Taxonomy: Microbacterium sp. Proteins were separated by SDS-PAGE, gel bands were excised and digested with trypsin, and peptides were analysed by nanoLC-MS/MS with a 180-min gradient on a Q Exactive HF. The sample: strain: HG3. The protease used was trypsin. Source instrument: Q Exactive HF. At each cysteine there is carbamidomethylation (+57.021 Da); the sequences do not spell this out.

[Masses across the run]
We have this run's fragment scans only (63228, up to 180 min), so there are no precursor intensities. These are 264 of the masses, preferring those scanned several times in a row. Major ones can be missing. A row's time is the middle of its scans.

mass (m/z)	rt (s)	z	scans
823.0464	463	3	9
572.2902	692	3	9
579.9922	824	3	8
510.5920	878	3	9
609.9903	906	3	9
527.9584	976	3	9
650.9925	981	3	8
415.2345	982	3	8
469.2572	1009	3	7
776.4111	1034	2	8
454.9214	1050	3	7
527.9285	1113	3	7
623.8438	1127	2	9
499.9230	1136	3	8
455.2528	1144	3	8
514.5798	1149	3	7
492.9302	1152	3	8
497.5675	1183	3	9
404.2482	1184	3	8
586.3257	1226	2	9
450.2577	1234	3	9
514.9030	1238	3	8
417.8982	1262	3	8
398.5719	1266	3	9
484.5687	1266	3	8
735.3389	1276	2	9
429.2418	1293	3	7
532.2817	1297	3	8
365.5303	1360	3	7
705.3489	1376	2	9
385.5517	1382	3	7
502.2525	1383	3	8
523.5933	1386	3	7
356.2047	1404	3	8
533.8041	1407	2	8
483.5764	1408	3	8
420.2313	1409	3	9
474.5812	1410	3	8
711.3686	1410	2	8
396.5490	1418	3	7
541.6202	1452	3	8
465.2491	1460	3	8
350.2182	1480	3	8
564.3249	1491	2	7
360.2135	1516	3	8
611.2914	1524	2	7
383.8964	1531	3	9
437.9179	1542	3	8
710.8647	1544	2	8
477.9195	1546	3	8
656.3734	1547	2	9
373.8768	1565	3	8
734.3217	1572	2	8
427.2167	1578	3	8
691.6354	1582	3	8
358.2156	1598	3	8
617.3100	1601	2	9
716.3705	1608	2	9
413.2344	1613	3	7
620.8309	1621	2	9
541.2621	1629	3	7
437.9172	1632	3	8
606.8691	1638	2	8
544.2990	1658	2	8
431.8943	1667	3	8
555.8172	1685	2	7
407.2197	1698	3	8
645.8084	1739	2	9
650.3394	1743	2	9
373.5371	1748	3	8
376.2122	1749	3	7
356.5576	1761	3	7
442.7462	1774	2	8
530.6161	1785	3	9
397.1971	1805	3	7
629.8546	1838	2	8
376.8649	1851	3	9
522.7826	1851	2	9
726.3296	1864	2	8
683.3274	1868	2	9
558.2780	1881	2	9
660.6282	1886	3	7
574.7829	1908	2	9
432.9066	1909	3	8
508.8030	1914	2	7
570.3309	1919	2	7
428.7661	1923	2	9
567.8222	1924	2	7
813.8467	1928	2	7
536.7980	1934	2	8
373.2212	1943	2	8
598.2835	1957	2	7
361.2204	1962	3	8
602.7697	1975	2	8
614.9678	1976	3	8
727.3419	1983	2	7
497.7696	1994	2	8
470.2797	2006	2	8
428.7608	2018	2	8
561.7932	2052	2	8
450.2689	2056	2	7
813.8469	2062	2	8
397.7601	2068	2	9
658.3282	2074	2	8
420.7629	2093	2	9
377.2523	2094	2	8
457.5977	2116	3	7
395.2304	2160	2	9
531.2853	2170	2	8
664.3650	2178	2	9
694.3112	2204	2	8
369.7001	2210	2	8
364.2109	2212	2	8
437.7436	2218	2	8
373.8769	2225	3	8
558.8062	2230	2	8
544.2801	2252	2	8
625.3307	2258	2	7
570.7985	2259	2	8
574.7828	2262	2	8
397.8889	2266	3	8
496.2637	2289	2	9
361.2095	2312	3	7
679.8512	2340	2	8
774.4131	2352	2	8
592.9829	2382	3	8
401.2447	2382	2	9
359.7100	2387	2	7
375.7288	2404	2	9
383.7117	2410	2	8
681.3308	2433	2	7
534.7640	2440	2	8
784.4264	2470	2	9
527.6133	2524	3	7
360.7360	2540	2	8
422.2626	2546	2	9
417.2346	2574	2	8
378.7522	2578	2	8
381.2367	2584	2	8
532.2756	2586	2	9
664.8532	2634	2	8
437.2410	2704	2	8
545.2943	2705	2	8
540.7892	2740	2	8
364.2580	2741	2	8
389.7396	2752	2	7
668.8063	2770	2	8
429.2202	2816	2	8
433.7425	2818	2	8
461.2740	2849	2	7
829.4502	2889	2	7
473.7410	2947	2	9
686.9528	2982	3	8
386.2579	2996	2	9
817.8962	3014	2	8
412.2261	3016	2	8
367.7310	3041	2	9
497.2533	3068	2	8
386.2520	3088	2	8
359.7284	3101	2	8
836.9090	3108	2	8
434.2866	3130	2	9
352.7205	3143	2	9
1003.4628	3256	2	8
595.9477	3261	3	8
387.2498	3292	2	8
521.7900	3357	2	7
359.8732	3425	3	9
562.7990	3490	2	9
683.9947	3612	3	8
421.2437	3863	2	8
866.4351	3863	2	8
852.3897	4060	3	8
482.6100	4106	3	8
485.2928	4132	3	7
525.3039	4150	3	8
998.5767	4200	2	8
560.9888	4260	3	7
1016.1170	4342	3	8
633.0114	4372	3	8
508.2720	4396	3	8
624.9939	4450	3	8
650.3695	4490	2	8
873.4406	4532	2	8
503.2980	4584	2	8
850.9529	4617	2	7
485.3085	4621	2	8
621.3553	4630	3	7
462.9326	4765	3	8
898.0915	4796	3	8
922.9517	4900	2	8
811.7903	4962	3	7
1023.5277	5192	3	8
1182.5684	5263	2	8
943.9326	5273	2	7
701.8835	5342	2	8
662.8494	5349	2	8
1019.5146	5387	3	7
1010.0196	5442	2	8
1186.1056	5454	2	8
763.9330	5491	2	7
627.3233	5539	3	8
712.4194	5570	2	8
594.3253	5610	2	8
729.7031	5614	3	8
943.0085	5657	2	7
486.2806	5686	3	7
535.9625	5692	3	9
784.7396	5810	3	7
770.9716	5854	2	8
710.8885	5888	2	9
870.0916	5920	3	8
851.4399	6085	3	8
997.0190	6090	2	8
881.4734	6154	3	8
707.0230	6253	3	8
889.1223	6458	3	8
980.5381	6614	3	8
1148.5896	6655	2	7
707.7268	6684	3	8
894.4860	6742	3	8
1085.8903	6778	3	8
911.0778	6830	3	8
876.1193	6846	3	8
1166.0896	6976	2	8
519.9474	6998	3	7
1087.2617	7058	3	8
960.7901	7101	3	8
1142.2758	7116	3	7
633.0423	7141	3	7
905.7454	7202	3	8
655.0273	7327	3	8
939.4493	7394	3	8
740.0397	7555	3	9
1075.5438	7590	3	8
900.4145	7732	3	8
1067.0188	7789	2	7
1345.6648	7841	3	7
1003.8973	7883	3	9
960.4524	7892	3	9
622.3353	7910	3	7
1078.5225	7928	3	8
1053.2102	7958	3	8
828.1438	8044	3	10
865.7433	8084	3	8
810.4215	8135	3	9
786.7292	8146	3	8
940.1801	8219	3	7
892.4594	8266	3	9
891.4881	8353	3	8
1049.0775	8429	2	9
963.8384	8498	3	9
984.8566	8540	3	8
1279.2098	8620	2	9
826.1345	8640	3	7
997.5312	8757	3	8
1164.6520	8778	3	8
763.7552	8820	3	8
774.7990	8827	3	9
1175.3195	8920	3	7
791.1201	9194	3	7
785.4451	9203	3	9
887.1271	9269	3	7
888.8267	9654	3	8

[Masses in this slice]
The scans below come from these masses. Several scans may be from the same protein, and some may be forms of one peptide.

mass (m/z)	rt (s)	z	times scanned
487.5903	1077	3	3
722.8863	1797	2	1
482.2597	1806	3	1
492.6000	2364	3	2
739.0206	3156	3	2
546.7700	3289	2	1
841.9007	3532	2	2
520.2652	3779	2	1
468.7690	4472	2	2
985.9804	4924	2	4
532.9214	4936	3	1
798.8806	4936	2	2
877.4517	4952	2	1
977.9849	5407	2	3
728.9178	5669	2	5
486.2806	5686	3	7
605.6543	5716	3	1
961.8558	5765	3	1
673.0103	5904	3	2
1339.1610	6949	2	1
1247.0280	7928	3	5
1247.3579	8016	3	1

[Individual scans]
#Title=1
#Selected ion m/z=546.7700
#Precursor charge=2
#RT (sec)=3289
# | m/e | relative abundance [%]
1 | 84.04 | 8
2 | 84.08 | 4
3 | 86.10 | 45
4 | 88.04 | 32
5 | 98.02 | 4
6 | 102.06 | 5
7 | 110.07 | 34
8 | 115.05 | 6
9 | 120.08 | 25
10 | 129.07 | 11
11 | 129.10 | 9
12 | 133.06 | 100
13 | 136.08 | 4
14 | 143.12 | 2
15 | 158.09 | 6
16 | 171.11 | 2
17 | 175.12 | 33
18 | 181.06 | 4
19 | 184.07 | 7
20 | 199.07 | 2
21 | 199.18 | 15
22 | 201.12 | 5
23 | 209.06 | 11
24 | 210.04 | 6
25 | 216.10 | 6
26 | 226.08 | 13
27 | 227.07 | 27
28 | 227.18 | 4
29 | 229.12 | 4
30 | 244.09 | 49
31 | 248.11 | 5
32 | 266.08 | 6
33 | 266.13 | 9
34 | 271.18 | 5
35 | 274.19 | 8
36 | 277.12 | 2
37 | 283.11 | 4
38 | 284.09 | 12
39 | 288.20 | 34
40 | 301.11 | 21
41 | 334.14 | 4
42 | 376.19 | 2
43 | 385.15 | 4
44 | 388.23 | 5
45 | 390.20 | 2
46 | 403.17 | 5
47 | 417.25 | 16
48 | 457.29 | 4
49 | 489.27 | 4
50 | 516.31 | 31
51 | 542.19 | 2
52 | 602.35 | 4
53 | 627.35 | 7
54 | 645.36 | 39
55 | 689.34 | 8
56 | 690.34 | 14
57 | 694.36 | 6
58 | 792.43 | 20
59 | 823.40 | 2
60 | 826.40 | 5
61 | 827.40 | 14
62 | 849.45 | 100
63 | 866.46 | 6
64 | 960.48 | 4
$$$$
Proposed sequence: DQGFEVEIR (confidence 0.99)
Protein: Amino acid ABC transporter substrate-binding protein/permease (PWF71_02280, A0AAJ6ARJ2, Microbacterium maritypicum)
Assigned peaks: [(84.04, "E-18 immonium"), (86.10, "L/I immonium"), (88.04, "a1"), (102.06, "E immonium"), (120.08, "F immonium"), (158.09, "y1-17"), (175.12, "y1"), (201.12, "int(EV-28)"), (216.10, "a2"), (226.08, "b2-18"), (227.07, "b2-17"), (229.12, "int(EV)"), (244.09, "b2"), (271.18, "y2-17"), (277.12, "int(FE)"), (283.11, "b3-18"), (284.09, "b3-17"), (288.20, "y2"), (301.11, "b3"), (334.14, "int(GFE)"), (376.19, "int(FEV)"), (417.25, "y3"), (516.31, "y4"), (627.35, "y5-18"), (645.36, "y5"), (792.43, "y6"), (849.45, "y7"), (960.48, "y8-17")]

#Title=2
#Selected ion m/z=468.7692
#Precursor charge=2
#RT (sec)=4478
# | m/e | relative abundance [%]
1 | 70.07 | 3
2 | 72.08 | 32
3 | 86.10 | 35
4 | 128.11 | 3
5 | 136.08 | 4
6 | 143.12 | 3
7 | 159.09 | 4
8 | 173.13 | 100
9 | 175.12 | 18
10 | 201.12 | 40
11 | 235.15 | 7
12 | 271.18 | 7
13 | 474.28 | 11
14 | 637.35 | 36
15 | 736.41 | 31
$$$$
Proposed sequence: SLVYWLR (confidence 0.99)
Protein: ABC-2 type transport system permease protein (F6W70_15330, A0AAD3X1W2, Microbacterium maritypicum)
Assigned peaks: [(72.08, "V immonium"), (86.10, "L/I immonium"), (136.08, "Y immonium"), (159.09, "W immonium"), (173.13, "a2"), (175.12, "y1"), (201.12, "b2"), (271.18, "y2-17"), (474.28, "y3"), (637.35, "y4"), (736.41, "y5")]

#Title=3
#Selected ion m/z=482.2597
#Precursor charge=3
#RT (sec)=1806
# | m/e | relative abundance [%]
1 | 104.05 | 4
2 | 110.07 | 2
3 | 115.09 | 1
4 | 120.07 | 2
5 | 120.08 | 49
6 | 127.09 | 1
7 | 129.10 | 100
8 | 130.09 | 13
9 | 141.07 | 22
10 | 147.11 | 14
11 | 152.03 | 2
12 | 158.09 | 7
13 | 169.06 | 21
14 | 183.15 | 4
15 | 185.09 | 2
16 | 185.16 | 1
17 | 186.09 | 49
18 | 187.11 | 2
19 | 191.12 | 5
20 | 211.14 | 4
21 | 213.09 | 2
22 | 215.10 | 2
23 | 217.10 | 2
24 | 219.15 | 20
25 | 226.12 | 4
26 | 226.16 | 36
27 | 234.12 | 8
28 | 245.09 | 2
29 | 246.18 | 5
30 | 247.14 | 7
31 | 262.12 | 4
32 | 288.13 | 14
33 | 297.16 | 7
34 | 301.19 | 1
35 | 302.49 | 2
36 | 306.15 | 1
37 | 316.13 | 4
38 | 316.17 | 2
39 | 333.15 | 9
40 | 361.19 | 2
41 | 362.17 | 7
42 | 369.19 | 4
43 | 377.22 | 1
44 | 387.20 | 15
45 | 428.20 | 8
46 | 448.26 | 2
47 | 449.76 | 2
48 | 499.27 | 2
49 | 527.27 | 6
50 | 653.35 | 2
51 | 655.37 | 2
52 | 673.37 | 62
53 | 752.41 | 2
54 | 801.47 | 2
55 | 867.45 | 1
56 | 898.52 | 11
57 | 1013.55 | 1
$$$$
Proposed sequence: ANFVDPKPQAMVK (confidence 0.99)
Assigned peaks: [(104.05, "M immonium"), (120.08, "F immonium"), (129.10, "y1-18"), (130.09, "y1-17"), (147.11, "y1"), (158.09, "a2"), (169.06, "b2-17"), (185.09, "int(DP-28)"), (186.09, "b2"), (187.11, "int(VD-28)"), (213.09, "int(DP)"), (215.10, "int(VD)"), (219.15, "int(FV-28)"), (226.12, "int(PQ)"), (226.16, "int(PK)"), (234.12, "int(NF-28)"), (246.18, "y2"), (247.14, "int(FV)"), (262.12, "int(NF)"), (297.16, "int(PQA)"), (316.13, "b3-17"), (333.15, "b3"), (362.17, "int(FVD)"), (377.22, "y3"), (428.20, "int(PQAM)"), (448.26, "y4"), (449.76, "y8^2"), (527.27, "int(PQAMV)"), (653.35, "int(PKPQAM)"), (673.37, "y6"), (801.47, "y7"), (898.52, "y8"), (1013.55, "y9")]

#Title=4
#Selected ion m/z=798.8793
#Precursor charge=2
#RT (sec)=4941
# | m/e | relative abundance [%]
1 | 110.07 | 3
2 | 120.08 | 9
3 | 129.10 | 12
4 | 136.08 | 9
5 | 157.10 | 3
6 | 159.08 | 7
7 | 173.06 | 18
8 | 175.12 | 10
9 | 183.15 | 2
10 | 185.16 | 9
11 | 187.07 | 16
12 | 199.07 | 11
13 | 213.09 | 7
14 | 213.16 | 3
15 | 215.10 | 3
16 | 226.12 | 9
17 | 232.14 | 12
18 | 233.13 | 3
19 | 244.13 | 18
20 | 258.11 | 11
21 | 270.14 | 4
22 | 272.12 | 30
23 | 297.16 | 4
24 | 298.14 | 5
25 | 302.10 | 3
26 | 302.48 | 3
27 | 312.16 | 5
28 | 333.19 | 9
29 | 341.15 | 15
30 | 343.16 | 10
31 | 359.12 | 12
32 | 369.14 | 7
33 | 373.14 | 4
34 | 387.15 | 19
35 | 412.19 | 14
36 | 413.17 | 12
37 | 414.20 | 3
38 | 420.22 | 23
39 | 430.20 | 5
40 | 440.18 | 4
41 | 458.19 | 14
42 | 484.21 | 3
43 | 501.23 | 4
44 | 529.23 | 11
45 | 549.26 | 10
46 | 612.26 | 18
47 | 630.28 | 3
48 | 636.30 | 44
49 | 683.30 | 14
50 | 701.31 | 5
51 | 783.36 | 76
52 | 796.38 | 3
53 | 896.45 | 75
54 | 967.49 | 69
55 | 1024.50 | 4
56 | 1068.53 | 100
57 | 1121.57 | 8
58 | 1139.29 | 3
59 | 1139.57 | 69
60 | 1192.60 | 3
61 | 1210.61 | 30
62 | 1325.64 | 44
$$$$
Proposed sequence: DGVDAATALFSESTGR (confidence 0.99)
Assigned peaks: [(120.08, "F immonium"), (129.10, "int(GV-28)"), (157.10, "int(GV)"), (159.08, "int(TG)"), (173.06, "b2"), (175.12, "y1"), (187.07, "int(DA)"), (215.10, "int(VD)"), (232.14, "y2"), (244.13, "a3"), (258.11, "int(DAA)"), (272.12, "b3"), (333.19, "y3"), (343.16, "int(GVDA)"), (369.14, "b4-18"), (387.15, "b4"), (420.22, "y4"), (430.20, "a5"), (440.18, "b5-18"), (458.19, "b5"), (501.23, "a6"), (529.23, "b6"), (549.26, "y5"), (612.26, "b7-18"), (630.28, "b7"), (636.30, "y6"), (683.30, "b8-18"), (701.31, "b8"), (783.36, "y7"), (796.38, "b9-18"), (896.45, "y8"), (967.49, "y9"), (1068.53, "y10"), (1121.57, "y11-18"), (1139.57, "y11"), (1192.60, "y12-18"), (1210.61, "y12"), (1325.64, "y13")]

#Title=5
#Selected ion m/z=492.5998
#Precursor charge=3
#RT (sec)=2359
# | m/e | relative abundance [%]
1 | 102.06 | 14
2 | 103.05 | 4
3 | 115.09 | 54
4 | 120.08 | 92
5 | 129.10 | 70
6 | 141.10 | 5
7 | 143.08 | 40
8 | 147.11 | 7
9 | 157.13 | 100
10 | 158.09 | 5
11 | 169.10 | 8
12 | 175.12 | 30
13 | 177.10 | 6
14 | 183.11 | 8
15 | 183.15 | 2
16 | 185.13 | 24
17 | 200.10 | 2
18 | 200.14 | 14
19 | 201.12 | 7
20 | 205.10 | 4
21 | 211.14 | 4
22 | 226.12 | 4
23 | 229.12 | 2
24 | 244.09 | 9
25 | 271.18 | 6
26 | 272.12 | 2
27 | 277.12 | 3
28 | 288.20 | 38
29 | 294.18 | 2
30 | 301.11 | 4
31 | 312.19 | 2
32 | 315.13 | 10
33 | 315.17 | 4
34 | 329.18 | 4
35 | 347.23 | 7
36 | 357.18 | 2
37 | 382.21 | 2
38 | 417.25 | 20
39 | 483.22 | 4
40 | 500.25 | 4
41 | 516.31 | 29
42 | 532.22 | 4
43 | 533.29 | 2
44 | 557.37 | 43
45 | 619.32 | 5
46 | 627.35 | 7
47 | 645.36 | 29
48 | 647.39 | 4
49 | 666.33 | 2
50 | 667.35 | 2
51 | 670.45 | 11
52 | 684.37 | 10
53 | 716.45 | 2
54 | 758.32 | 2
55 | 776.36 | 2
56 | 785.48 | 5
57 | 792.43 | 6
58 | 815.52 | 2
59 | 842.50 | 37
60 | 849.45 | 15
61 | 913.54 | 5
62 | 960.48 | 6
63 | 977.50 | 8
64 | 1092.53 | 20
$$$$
Relative to scan 1, this peptide measures about 383.25 Da heavier. Shared peaks include scan 1's y1, y2, y3, y4, y5, y6 and y7. Moved by the same mass: that scan's b2 to 627.35 (b6 here), b3 to 684.37 (b7 here).
Proposed sequence: AIAKDQGFEVEIR (confidence 0.99)
Protein: Amino acid ABC transporter substrate-binding protein/permease (PWF71_02280, A0AAJ6ARJ2, Microbacterium maritypicum)
Assigned peaks: [(102.06, "E immonium"), (120.08, "F immonium"), (157.13, "a2"), (158.09, "y1-17"), (175.12, "y1"), (177.10, "int(GF-28)"), (185.13, "b2"), (200.14, "int(AK)"), (201.12, "int(EV-28)"), (205.10, "int(GF)"), (229.12, "int(EV)"), (244.09, "int(DQ)"), (271.18, "y2-17"), (277.12, "int(FE)"), (288.20, "y2"), (301.11, "int(DQG)"), (315.17, "int(AKD)"), (417.25, "y3"), (516.31, "y4"), (627.35, "b6"), (645.36, "y5"), (684.37, "b7"), (792.43, "y6"), (849.45, "y7"), (960.48, "b9"), (977.50, "y8"), (1092.53, "y9")]

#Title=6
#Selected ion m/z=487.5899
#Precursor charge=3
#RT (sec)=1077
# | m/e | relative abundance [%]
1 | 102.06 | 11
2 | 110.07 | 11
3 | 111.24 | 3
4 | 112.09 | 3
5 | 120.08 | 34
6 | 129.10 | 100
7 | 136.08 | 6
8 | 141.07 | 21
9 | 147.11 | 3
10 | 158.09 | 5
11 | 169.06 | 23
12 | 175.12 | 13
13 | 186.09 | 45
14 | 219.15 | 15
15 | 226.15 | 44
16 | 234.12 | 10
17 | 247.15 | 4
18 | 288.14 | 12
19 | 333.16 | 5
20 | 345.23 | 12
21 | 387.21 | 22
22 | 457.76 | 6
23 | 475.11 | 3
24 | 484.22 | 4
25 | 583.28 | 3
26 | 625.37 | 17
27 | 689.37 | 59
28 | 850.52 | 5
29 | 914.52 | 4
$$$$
Relative to scan 3, this peptide measures about 15.99 Da heavier. Shared peaks include scan 3's b2, b3 and y1. Moved by the same mass, divided by the ion's charge: scan 3's y6 to 689.37, y8 to 914.52, y8^2 to 457.76.
Proposed sequence: ANFVDPKPQAM(ox)VK (confidence 0.90)
Assigned peaks: [(120.08, "F immonium"), (129.10, "y1-18"), (147.11, "y1"), (158.09, "a2"), (169.06, "b2-17"), (186.09, "b2"), (333.16, "b3"), (457.76, "y8^2"), (625.37, "y6-64"), (689.37, "y6"), (850.52, "y8-64"), (914.52, "y8")]

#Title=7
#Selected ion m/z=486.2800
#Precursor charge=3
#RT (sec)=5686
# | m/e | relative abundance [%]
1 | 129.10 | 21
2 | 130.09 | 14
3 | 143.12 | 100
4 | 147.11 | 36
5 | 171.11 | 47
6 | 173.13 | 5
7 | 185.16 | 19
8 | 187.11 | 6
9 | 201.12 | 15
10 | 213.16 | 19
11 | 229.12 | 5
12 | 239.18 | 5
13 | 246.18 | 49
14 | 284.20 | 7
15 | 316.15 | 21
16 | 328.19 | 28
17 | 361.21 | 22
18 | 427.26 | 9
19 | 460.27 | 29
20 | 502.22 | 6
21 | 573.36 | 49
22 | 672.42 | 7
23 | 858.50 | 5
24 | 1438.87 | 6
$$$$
Proposed sequence: AVISDIDAVLVDVK (confidence 0.99)
Assigned peaks: [(129.10, "y1-18"), (130.09, "y1-17"), (143.12, "a2"), (147.11, "y1"), (171.11, "b2"), (173.13, "int(IS-28)"), (185.16, "int(VI-28)"), (201.12, "int(IS)"), (213.16, "int(VI)"), (229.12, "int(DI)"), (246.18, "y2"), (284.20, "b3"), (316.15, "int(ISD)"), (328.19, "int(LVD)"), (361.21, "y3"), (427.26, "int(VLVD)"), (460.27, "y4"), (573.36, "y5"), (672.42, "y6"), (858.50, "y8")]

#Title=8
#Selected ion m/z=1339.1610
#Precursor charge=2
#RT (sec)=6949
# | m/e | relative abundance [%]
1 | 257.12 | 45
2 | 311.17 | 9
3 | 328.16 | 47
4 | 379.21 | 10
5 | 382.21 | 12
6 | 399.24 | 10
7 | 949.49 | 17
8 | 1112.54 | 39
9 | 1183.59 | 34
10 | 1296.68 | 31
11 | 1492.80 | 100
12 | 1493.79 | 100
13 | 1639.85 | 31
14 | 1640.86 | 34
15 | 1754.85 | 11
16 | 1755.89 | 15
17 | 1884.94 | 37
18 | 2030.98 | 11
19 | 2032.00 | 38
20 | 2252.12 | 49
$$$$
Proposed sequence: AGQAVGYFEDFPVLAYGIQQGSGFR (confidence 0.90)
Protein: Amino acid ABC transporter substrate-binding protein/permease (PWF71_02280, A0AAJ6ARJ2, Microbacterium maritypicum)
Assigned peaks: [(257.12, "b3"), (328.16, "b4"), (379.21, "y3"), (949.49, "y9"), (1112.54, "y10"), (1183.59, "y11"), (1296.68, "y12"), (1492.80, "y14"), (1639.85, "y15"), (1640.86, "y15 13C"), (2030.98, "y18")]

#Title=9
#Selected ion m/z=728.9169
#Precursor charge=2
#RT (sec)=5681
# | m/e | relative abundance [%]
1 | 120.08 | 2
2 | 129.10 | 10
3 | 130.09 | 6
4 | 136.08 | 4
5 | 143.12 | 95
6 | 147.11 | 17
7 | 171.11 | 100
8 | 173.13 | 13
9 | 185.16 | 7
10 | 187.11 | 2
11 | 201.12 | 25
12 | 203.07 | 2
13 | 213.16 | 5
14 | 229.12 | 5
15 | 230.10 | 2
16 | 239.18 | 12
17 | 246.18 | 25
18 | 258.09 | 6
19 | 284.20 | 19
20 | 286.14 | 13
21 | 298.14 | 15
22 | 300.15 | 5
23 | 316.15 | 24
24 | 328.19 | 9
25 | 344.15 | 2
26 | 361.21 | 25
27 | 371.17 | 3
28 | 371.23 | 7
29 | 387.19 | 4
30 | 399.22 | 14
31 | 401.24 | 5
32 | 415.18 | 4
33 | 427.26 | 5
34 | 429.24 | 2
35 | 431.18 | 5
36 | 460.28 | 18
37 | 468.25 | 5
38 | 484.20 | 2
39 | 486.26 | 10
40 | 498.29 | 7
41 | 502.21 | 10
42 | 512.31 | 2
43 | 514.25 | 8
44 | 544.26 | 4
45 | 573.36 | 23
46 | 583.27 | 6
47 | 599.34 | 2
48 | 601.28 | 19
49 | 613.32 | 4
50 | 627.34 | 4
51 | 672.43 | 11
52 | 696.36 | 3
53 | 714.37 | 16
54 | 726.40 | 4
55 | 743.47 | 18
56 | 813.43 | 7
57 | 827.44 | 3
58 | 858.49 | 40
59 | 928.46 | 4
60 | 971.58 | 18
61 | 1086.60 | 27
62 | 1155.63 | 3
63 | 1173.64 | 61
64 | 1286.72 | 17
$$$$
Same neutral mass as scan 7, at another charge and at about the same time. Shared peaks include scan 7's b3, y1, y2, y3, y4, y5, y6 and y8.
Proposed sequence: AVISDIDAVLVDVK (confidence 0.99)
Assigned peaks: [(129.10, "y1-18"), (130.09, "y1-17"), (143.12, "a2"), (147.11, "y1"), (171.11, "b2"), (173.13, "int(IS-28)"), (185.16, "int(VI-28)"), (201.12, "int(IS)"), (203.07, "int(SD)"), (213.16, "int(VI)"), (229.12, "int(DI)"), (246.18, "y2"), (284.20, "b3"), (286.14, "int(DAV)"), (298.14, "int(ISD-18)"), (300.15, "int(IDA)"), (316.15, "int(ISD)"), (328.19, "int(LVD)"), (344.15, "int(DID)"), (361.21, "y3"), (371.23, "b4"), (399.22, "int(IDAV)"), (415.18, "int(DIDA)"), (427.26, "int(VLVD)"), (429.24, "int(ISDI)"), (431.18, "int(SDID)"), (460.28, "y4"), (468.25, "b5-18"), (486.26, "b5"), (573.36, "y5"), (599.34, "b6"), (672.43, "y6"), (696.36, "b7-18"), (714.37, "b7"), (743.47, "y7"), (858.49, "y8"), (971.58, "y9"), (1086.60, "y10"), (1155.63, "y11-18"), (1173.64, "y11"), (1286.72, "y12")]

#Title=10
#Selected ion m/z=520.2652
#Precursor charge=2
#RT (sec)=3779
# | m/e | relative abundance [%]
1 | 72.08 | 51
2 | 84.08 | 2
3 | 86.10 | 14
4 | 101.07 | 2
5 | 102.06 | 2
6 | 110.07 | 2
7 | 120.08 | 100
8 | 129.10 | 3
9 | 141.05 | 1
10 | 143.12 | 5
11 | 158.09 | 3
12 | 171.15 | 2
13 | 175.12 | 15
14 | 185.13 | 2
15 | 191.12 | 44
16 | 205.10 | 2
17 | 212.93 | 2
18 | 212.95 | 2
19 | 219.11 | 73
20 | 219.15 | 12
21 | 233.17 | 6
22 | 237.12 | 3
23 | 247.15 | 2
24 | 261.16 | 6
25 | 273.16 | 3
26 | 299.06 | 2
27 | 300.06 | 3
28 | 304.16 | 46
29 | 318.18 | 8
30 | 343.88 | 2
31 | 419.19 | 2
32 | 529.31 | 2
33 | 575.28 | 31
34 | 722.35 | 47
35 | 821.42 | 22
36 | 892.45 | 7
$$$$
Proposed sequence: FAVFGVDER (confidence 0.99)
Protein: ABC-2 type transport system permease protein (F6W70_15330, A0AAD3X1W2, Microbacterium maritypicum)
Assigned peaks: [(72.08, "V immonium"), (102.06, "E immonium"), (120.08, "F immonium"), (158.09, "y1-17"), (175.12, "y1"), (191.12, "a2"), (205.10, "int(FG)"), (219.11, "b2"), (219.15, "int(VF-28)"), (247.15, "int(VF)"), (304.16, "y2"), (318.18, "b3"), (419.19, "y3"), (575.28, "y5"), (722.35, "y6"), (821.42, "y7"), (892.45, "y8")]

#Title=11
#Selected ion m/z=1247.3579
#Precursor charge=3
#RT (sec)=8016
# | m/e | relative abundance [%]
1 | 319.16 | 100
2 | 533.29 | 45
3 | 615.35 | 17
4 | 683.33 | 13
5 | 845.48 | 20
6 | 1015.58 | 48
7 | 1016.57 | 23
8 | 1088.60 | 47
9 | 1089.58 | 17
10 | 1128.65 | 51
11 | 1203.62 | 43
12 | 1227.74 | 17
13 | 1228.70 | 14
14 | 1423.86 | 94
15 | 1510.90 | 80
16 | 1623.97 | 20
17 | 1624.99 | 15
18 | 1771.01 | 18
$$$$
Proposed sequence: SKAQTVSTTAIDPTVAAGAAQFLSPVVLGLQALTIN(deam)GK (confidence 0.85)
Assigned peaks: [(319.16, "y3"), (533.29, "y5"), (615.35, "b6"), (845.48, "y8"), (1015.58, "y10"), (1088.60, "b11"), (1128.65, "y11"), (1203.62, "b12"), (1227.74, "y12"), (1423.86, "y14"), (1510.90, "y15"), (1623.97, "y16"), (1771.01, "y17")]

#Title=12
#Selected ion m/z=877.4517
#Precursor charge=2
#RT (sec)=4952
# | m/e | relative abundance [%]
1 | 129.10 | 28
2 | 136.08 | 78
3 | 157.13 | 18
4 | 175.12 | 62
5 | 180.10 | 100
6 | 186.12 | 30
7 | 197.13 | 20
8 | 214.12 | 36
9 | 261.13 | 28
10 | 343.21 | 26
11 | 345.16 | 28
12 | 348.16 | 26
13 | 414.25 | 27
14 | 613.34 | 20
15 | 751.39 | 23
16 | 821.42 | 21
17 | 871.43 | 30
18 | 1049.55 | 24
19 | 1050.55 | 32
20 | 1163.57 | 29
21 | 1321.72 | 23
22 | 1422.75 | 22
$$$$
Proposed sequence: no peptide assigned

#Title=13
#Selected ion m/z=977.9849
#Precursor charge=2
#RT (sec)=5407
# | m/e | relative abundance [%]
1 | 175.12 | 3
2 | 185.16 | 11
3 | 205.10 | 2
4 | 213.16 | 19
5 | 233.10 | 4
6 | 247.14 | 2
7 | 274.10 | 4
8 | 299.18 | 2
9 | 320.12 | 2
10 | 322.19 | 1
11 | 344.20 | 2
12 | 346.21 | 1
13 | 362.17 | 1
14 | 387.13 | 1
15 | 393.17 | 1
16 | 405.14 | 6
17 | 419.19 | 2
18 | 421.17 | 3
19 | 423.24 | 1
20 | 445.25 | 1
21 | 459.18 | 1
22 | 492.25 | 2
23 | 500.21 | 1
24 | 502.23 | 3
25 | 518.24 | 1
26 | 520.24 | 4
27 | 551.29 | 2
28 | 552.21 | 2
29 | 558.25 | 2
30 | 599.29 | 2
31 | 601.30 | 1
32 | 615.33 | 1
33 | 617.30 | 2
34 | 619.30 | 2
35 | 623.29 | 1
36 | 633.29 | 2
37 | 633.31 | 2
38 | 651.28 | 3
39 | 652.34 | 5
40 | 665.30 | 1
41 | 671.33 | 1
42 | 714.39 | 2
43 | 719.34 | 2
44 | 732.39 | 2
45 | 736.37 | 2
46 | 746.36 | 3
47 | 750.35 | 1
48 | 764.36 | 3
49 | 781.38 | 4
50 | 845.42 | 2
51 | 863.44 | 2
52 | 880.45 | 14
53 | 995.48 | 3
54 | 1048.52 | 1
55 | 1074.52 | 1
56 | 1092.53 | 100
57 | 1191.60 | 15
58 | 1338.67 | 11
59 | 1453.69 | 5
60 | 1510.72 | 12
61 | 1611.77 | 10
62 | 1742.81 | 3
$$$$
Proposed sequence: VLMTGDFVPDVETGATFR (confidence 0.99)
Assigned peaks: [(175.12, "y1"), (185.16, "a2"), (205.10, "int(MT-28)"), (213.16, "b2"), (233.10, "int(MT)"), (247.14, "int(FV)"), (274.10, "int(TGD)"), (320.12, "int(GDF)"), (322.19, "y2"), (344.20, "b3"), (362.17, "int(DFV)"), (405.14, "int(MTGD)"), (419.19, "int(GDFV)"), (421.17, "int(TGDF)"), (423.24, "y3"), (445.25, "b4"), (551.29, "y5"), (599.29, "b6-18"), (617.30, "b6"), (652.34, "y6"), (736.37, "a7"), (746.36, "b7-18"), (764.36, "b7"), (781.38, "y7"), (845.42, "b8-18"), (863.44, "b8"), (880.45, "y8"), (995.48, "y9"), (1074.52, "y10-18"), (1092.53, "y10"), (1191.60, "y11"), (1338.67, "y12"), (1453.69, "y13"), (1510.72, "y14"), (1611.77, "y15"), (1742.81, "y16")]

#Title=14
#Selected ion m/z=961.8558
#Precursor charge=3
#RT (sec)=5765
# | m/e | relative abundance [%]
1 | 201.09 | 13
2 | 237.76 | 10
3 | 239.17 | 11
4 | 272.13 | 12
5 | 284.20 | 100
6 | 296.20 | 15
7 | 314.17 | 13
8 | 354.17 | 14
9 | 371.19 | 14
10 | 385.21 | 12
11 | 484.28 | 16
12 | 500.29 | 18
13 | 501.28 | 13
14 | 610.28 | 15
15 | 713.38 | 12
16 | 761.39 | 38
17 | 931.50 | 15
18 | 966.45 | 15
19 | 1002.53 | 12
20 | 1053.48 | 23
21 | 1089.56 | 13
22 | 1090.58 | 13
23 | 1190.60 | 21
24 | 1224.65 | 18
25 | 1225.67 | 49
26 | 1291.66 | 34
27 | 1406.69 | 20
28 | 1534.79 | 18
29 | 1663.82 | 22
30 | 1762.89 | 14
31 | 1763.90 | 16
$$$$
Proposed sequence: AVLAEATGLPVVVEKDTTSAAVGELWTR (confidence 0.99)
Assigned peaks: [(201.09, "int(AE)"), (284.20, "b3"), (296.20, "int(PVV)"), (314.17, "int(LAE)"), (385.21, "int(LAEA)"), (484.28, "b5"), (713.38, "b8"), (761.39, "y6"), (931.50, "y8"), (1002.53, "y9"), (1089.56, "y10"), (1090.58, "b23^2"), (1190.60, "y11"), (1291.66, "y12"), (1406.69, "y13"), (1534.79, "y14"), (1663.82, "y15"), (1762.89, "y16"), (1763.90, "y16 13C")]

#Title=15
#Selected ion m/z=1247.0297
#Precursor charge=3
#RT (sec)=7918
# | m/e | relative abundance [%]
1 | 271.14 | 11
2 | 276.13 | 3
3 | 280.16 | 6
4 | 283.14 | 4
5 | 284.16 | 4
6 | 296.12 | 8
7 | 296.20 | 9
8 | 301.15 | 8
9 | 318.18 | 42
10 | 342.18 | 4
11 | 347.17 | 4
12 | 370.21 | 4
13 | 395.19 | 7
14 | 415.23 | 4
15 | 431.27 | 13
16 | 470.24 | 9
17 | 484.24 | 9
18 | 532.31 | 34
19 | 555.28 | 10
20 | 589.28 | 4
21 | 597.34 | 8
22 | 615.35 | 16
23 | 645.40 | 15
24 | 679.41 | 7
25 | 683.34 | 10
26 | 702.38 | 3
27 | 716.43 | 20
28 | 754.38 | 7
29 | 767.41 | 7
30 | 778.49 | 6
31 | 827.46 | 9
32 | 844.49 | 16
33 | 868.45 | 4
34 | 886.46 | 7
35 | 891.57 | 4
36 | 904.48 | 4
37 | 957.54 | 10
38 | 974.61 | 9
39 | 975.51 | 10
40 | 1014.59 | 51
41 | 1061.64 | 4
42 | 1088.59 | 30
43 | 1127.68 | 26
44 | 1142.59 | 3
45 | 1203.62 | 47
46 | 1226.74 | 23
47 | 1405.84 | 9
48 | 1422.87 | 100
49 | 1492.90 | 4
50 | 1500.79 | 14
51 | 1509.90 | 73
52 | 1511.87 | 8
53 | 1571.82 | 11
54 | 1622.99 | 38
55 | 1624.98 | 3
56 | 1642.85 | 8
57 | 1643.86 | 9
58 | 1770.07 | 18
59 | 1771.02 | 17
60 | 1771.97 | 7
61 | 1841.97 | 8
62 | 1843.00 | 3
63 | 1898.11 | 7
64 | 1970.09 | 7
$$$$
Against scan 11, this peptide measures about 0.98 Da lighter. The peaks in common include scan 11's b6, b11 and b12. Moved by the same mass: that scan's y3 to 318.18, y5 to 532.31, y8 to 844.49, y10 to 1014.59, y11 to 1127.68.
Proposed sequence: SKAQTVSTTAIDPTVAAGAAQFLSPVVLGLQALTINGK (confidence 0.99)
Assigned peaks: [(271.14, "int(AAQ)"), (276.13, "int(QF)"), (284.16, "int(SPV)"), (296.20, "int(PVV)"), (301.15, "y3-17"), (318.18, "y3"), (347.17, "int(AQF)"), (370.21, "int(GLQA)"), (415.23, "b4"), (431.27, "y4"), (532.31, "y5"), (597.34, "b6-18"), (615.35, "b6"), (645.40, "y6"), (702.38, "b7"), (716.43, "y7"), (827.46, "y8-17"), (844.49, "y8"), (886.46, "b9-18"), (904.48, "b9"), (975.51, "b10"), (1014.59, "y10"), (1088.59, "b11"), (1127.68, "y11"), (1203.62, "b12"), (1226.74, "y12"), (1405.84, "y14-17"), (1422.87, "y14"), (1492.90, "y15-17"), (1500.79, "b15"), (1509.90, "y15"), (1571.82, "b16"), (1622.99, "y16"), (1642.85, "b17"), (1643.86, "b17 13C"), (1770.07, "y17"), (1841.97, "b20"), (1898.11, "y18")]

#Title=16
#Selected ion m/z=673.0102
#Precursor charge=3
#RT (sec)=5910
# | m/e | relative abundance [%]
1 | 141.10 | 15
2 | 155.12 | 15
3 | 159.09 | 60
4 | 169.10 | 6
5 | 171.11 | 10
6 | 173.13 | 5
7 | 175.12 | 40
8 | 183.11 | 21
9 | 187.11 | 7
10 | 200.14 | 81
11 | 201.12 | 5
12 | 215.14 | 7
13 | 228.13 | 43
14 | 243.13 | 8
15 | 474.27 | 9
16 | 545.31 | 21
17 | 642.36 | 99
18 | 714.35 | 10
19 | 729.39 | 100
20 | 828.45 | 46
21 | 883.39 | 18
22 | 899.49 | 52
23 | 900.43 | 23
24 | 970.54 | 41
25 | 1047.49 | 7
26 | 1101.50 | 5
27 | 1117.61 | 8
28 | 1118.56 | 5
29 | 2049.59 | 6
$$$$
Proposed sequence: NLGSDGGLWFAAVSPAAVER (confidence 0.98)
Assigned peaks: [(141.10, "int(PA-28)"), (159.09, "W immonium"), (169.10, "int(PA)"), (171.11, "int(LG)"), (175.12, "y1"), (187.11, "int(VS)"), (200.14, "a2"), (228.13, "b2"), (474.27, "y4"), (545.31, "y5"), (642.36, "y6"), (714.35, "b8"), (729.39, "y7"), (828.45, "y8"), (883.39, "b9-17"), (899.49, "y9"), (900.43, "b9"), (970.54, "y10"), (1047.49, "b10"), (1101.50, "b11-17"), (1117.61, "y11")]

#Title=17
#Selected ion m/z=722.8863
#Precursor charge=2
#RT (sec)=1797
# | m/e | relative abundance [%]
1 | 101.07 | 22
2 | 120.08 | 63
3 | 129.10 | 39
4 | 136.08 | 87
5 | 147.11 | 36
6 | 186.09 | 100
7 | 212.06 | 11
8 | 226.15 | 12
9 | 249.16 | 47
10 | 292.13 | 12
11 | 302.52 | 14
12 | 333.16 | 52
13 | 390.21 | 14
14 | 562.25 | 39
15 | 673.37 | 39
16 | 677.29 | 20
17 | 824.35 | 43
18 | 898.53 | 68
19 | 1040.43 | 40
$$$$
Same neutral mass as scan 3, at another charge and at about the same time. The peaks in common include scan 3's b2, b3, y1, y6 and y8.
Proposed sequence: ANFVDPKPQAMVK (confidence 0.90)
Assigned peaks: [(101.07, "Q immonium"), (120.08, "F immonium"), (129.10, "y1-18"), (147.11, "y1"), (186.09, "b2"), (226.15, "int(PK)"), (333.16, "b3"), (673.37, "y6"), (898.53, "y8")]

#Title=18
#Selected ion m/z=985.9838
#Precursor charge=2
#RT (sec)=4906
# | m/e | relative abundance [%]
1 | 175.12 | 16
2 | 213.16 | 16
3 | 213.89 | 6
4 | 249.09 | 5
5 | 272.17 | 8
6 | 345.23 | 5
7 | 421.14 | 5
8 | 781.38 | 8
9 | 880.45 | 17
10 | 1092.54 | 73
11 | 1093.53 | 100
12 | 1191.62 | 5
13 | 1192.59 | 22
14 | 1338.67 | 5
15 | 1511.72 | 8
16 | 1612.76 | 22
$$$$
Against scan 13, this peptide measures about 16.00 Da heavier. Shared peaks include scan 13's b2, y1, y7, y8, y10, y11 and y12.
Proposed sequence: VLM(ox)TGDFVPDVETGATFR (confidence 0.90)
Assigned peaks: [(175.12, "y1"), (213.16, "b2"), (249.09, "int(M(ox)T)"), (781.38, "y7"), (880.45, "y8"), (1092.54, "y10"), (1191.62, "y11"), (1338.67, "y12")]

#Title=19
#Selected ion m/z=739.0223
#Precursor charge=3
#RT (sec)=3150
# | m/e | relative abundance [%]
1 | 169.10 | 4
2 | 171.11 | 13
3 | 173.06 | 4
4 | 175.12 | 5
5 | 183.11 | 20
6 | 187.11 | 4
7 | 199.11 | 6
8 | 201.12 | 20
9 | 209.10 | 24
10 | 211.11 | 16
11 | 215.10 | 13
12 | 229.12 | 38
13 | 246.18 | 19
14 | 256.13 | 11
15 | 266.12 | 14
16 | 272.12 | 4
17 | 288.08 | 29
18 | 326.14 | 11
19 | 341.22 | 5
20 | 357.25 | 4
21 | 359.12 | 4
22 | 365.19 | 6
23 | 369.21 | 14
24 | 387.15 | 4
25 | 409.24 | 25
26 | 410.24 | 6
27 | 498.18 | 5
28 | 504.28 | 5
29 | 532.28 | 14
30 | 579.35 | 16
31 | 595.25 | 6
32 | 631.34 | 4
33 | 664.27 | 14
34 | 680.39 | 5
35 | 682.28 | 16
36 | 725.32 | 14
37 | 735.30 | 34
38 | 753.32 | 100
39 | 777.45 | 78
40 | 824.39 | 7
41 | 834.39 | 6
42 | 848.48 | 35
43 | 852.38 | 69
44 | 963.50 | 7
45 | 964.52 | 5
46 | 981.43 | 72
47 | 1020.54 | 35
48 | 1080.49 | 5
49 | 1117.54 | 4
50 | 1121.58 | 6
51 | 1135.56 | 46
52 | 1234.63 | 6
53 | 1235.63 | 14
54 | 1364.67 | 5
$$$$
Proposed sequence: AHGVDDSAVEVDGDAPTGLYVK (confidence 0.99)
Assigned peaks: [(169.10, "int(AP)"), (171.11, "int(AV)"), (173.06, "int(DG)"), (187.11, "int(VD-28)"), (199.11, "int(PT)"), (201.12, "int(VE-28)"), (209.10, "b2"), (211.11, "int(VE-18)"), (215.10, "int(VD)"), (229.12, "int(VE)"), (246.18, "y2"), (256.13, "int(PTG)"), (266.12, "b3"), (272.12, "int(GVD)"), (288.08, "int(DGD)"), (359.12, "int(DGDA)"), (365.19, "b4"), (369.21, "int(PTGL)"), (387.15, "int(GVDD)"), (409.24, "y3"), (532.28, "int(PTGLY)"), (579.35, "y5"), (595.25, "b6"), (664.27, "b7-18"), (680.39, "y6"), (682.28, "b7"), (725.32, "a8"), (735.30, "b8-18"), (753.32, "b8"), (777.45, "y7"), (824.39, "a9"), (848.48, "y8"), (852.38, "b9"), (981.43, "b10"), (1020.54, "y10"), (1080.49, "b11"), (1117.54, "y11-18"), (1135.56, "y11"), (1234.63, "y12")]

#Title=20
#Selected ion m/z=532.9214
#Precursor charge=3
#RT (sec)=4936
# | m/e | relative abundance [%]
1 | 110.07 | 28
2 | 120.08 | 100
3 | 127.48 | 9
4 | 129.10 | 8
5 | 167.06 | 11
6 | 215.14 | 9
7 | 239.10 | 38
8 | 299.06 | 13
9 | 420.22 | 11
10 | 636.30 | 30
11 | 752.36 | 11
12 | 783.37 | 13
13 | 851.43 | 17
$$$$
Same neutral mass as scan 4, in a different charge state and at about the same time. Shared peaks include scan 4's y4, y6 and y7.
Proposed sequence: DGVDAATALFSESTGR (confidence 0.60)
Assigned peaks: [(120.08, "F immonium"), (420.22, "y4"), (636.30, "y6"), (783.37, "y7")]

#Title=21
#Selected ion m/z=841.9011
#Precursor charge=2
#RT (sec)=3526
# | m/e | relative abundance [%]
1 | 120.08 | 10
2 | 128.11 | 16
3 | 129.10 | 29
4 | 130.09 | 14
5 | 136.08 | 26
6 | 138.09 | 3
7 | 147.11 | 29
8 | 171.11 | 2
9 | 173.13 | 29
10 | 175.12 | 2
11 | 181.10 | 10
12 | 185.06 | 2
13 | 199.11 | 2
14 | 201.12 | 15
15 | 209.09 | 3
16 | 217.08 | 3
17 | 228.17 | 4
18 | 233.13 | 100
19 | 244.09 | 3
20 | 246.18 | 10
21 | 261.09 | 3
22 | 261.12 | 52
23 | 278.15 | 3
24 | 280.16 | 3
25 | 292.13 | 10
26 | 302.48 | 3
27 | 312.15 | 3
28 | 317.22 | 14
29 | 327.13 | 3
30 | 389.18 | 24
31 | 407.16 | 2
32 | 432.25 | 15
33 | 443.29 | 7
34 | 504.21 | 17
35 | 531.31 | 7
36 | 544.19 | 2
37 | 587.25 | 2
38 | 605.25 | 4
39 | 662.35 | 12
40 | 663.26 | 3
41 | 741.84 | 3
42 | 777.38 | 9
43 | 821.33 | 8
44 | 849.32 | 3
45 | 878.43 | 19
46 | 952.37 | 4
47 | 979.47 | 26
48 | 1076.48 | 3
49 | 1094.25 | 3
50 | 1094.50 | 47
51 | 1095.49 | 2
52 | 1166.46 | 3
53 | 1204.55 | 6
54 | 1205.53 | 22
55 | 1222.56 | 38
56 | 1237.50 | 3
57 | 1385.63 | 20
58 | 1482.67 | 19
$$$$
Proposed sequence: VTPYQDTTDMVDAVK (confidence 0.99)
Protein: Amino acid ABC transporter substrate-binding protein/permease (PWF71_02280, A0AAJ6ARJ2, Microbacterium maritypicum)
Assigned peaks: [(129.10, "y1-18"), (130.09, "y1-17"), (136.08, "Y immonium"), (147.11, "y1"), (171.11, "int(AV)"), (173.13, "a2"), (181.10, "int(TP-18)"), (199.11, "int(TP)"), (201.12, "b2"), (217.08, "int(DT)"), (228.17, "y2-18"), (233.13, "int(PY-28)"), (244.09, "int(QD)"), (246.18, "y2"), (261.12, "int(PY)"), (280.16, "b3-18"), (292.13, "int(YQ)"), (317.22, "y3"), (389.18, "int(PYQ)"), (407.16, "int(YQD)"), (432.25, "y4"), (504.21, "int(PYQD)"), (531.31, "y5"), (605.25, "int(PYQDT)"), (662.35, "y6"), (741.84, "y13^2"), (777.38, "y7"), (878.43, "y8"), (979.47, "y9"), (1076.48, "y10-18"), (1094.50, "y10"), (1204.55, "y11-18"), (1205.53, "y11-17"), (1222.56, "y11"), (1385.63, "y12"), (1482.67, "y13")]

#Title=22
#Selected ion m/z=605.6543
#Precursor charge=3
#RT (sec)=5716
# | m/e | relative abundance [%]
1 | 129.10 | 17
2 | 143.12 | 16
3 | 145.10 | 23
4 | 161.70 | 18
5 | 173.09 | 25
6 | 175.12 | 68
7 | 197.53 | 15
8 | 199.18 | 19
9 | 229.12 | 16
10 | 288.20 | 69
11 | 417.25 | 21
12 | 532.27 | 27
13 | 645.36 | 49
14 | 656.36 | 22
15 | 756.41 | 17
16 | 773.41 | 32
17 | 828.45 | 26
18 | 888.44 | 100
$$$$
Proposed sequence: DKEALVTAVDGALDELR (confidence 0.98)
Assigned peaks: [(145.10, "int(TA-28)"), (173.09, "int(TA)"), (175.12, "y1"), (229.12, "int(LD)"), (288.20, "y2"), (417.25, "y3"), (532.27, "y4"), (645.36, "y5"), (656.36, "b6"), (773.41, "y7"), (828.45, "b8"), (888.44, "y8")]

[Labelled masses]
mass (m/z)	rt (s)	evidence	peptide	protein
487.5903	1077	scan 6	ANFVDPKPQAM(ox)VK	-
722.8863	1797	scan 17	ANFVDPKPQAMVK	-
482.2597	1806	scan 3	ANFVDPKPQAMVK	-
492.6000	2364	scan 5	AIAKDQGFEVEIR	Amino acid ABC transporter substrate-binding protein/permease (A0AAJ6ARJ2)
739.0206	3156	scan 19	AHGVDDSAVEVDGDAPTGLYVK	-
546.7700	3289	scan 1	DQGFEVEIR	Amino acid ABC transporter substrate-binding protein/permease (A0AAJ6ARJ2)
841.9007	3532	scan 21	VTPYQDTTDMVDAVK	Amino acid ABC transporter substrate-binding protein/permease (A0AAJ6ARJ2)
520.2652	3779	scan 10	FAVFGVDER	ABC-2 type transport system permease protein (A0AAD3X1W2)
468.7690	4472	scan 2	SLVYWLR	ABC-2 type transport system permease protein (A0AAD3X1W2)
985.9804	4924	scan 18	VLM(ox)TGDFVPDVETGATFR	-
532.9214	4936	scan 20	DGVDAATALFSESTGR (uncertain)	-
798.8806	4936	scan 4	DGVDAATALFSESTGR	-
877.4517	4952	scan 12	unlabelled	-
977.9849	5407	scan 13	VLMTGDFVPDVETGATFR	-
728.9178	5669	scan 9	AVISDIDAVLVDVK	-
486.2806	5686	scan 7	AVISDIDAVLVDVK	-
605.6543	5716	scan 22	DKEALVTAVDGALDELR	-
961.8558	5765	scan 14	AVLAEATGLPVVVEKDTTSAAVGELWTR	-
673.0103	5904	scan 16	NLGSDGGLWFAAVSPAAVER	-
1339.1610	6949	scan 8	AGQAVGYFEDFPVLAYGIQQGSGFR	Amino acid ABC transporter substrate-binding protein/permease (A0AAJ6ARJ2)
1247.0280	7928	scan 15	SKAQTVSTTAIDPTVAAGAAQFLSPVVLGLQALTINGK	-
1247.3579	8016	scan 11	SKAQTVSTTAIDPTVAAGAAQFLSPVVLGLQALTIN(deam)GK	-

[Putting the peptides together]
- Scans 1, 5, 8 and 21: 4 peptides of Amino acid ABC transporter substrate-binding protein/permease (PWF71_02280, A0AAJ6ARJ2, Microbacterium maritypicum). These scans cover residues 79-91 and 179-218 of its 492 residues.
- Scans 2 and 10: 2 peptides of ABC-2 type transport system permease protein (F6W70_15330, A0AAD3X1W2, Microbacterium maritypicum). These scans cover residues 87-95 and 290-296 of its 521 residues.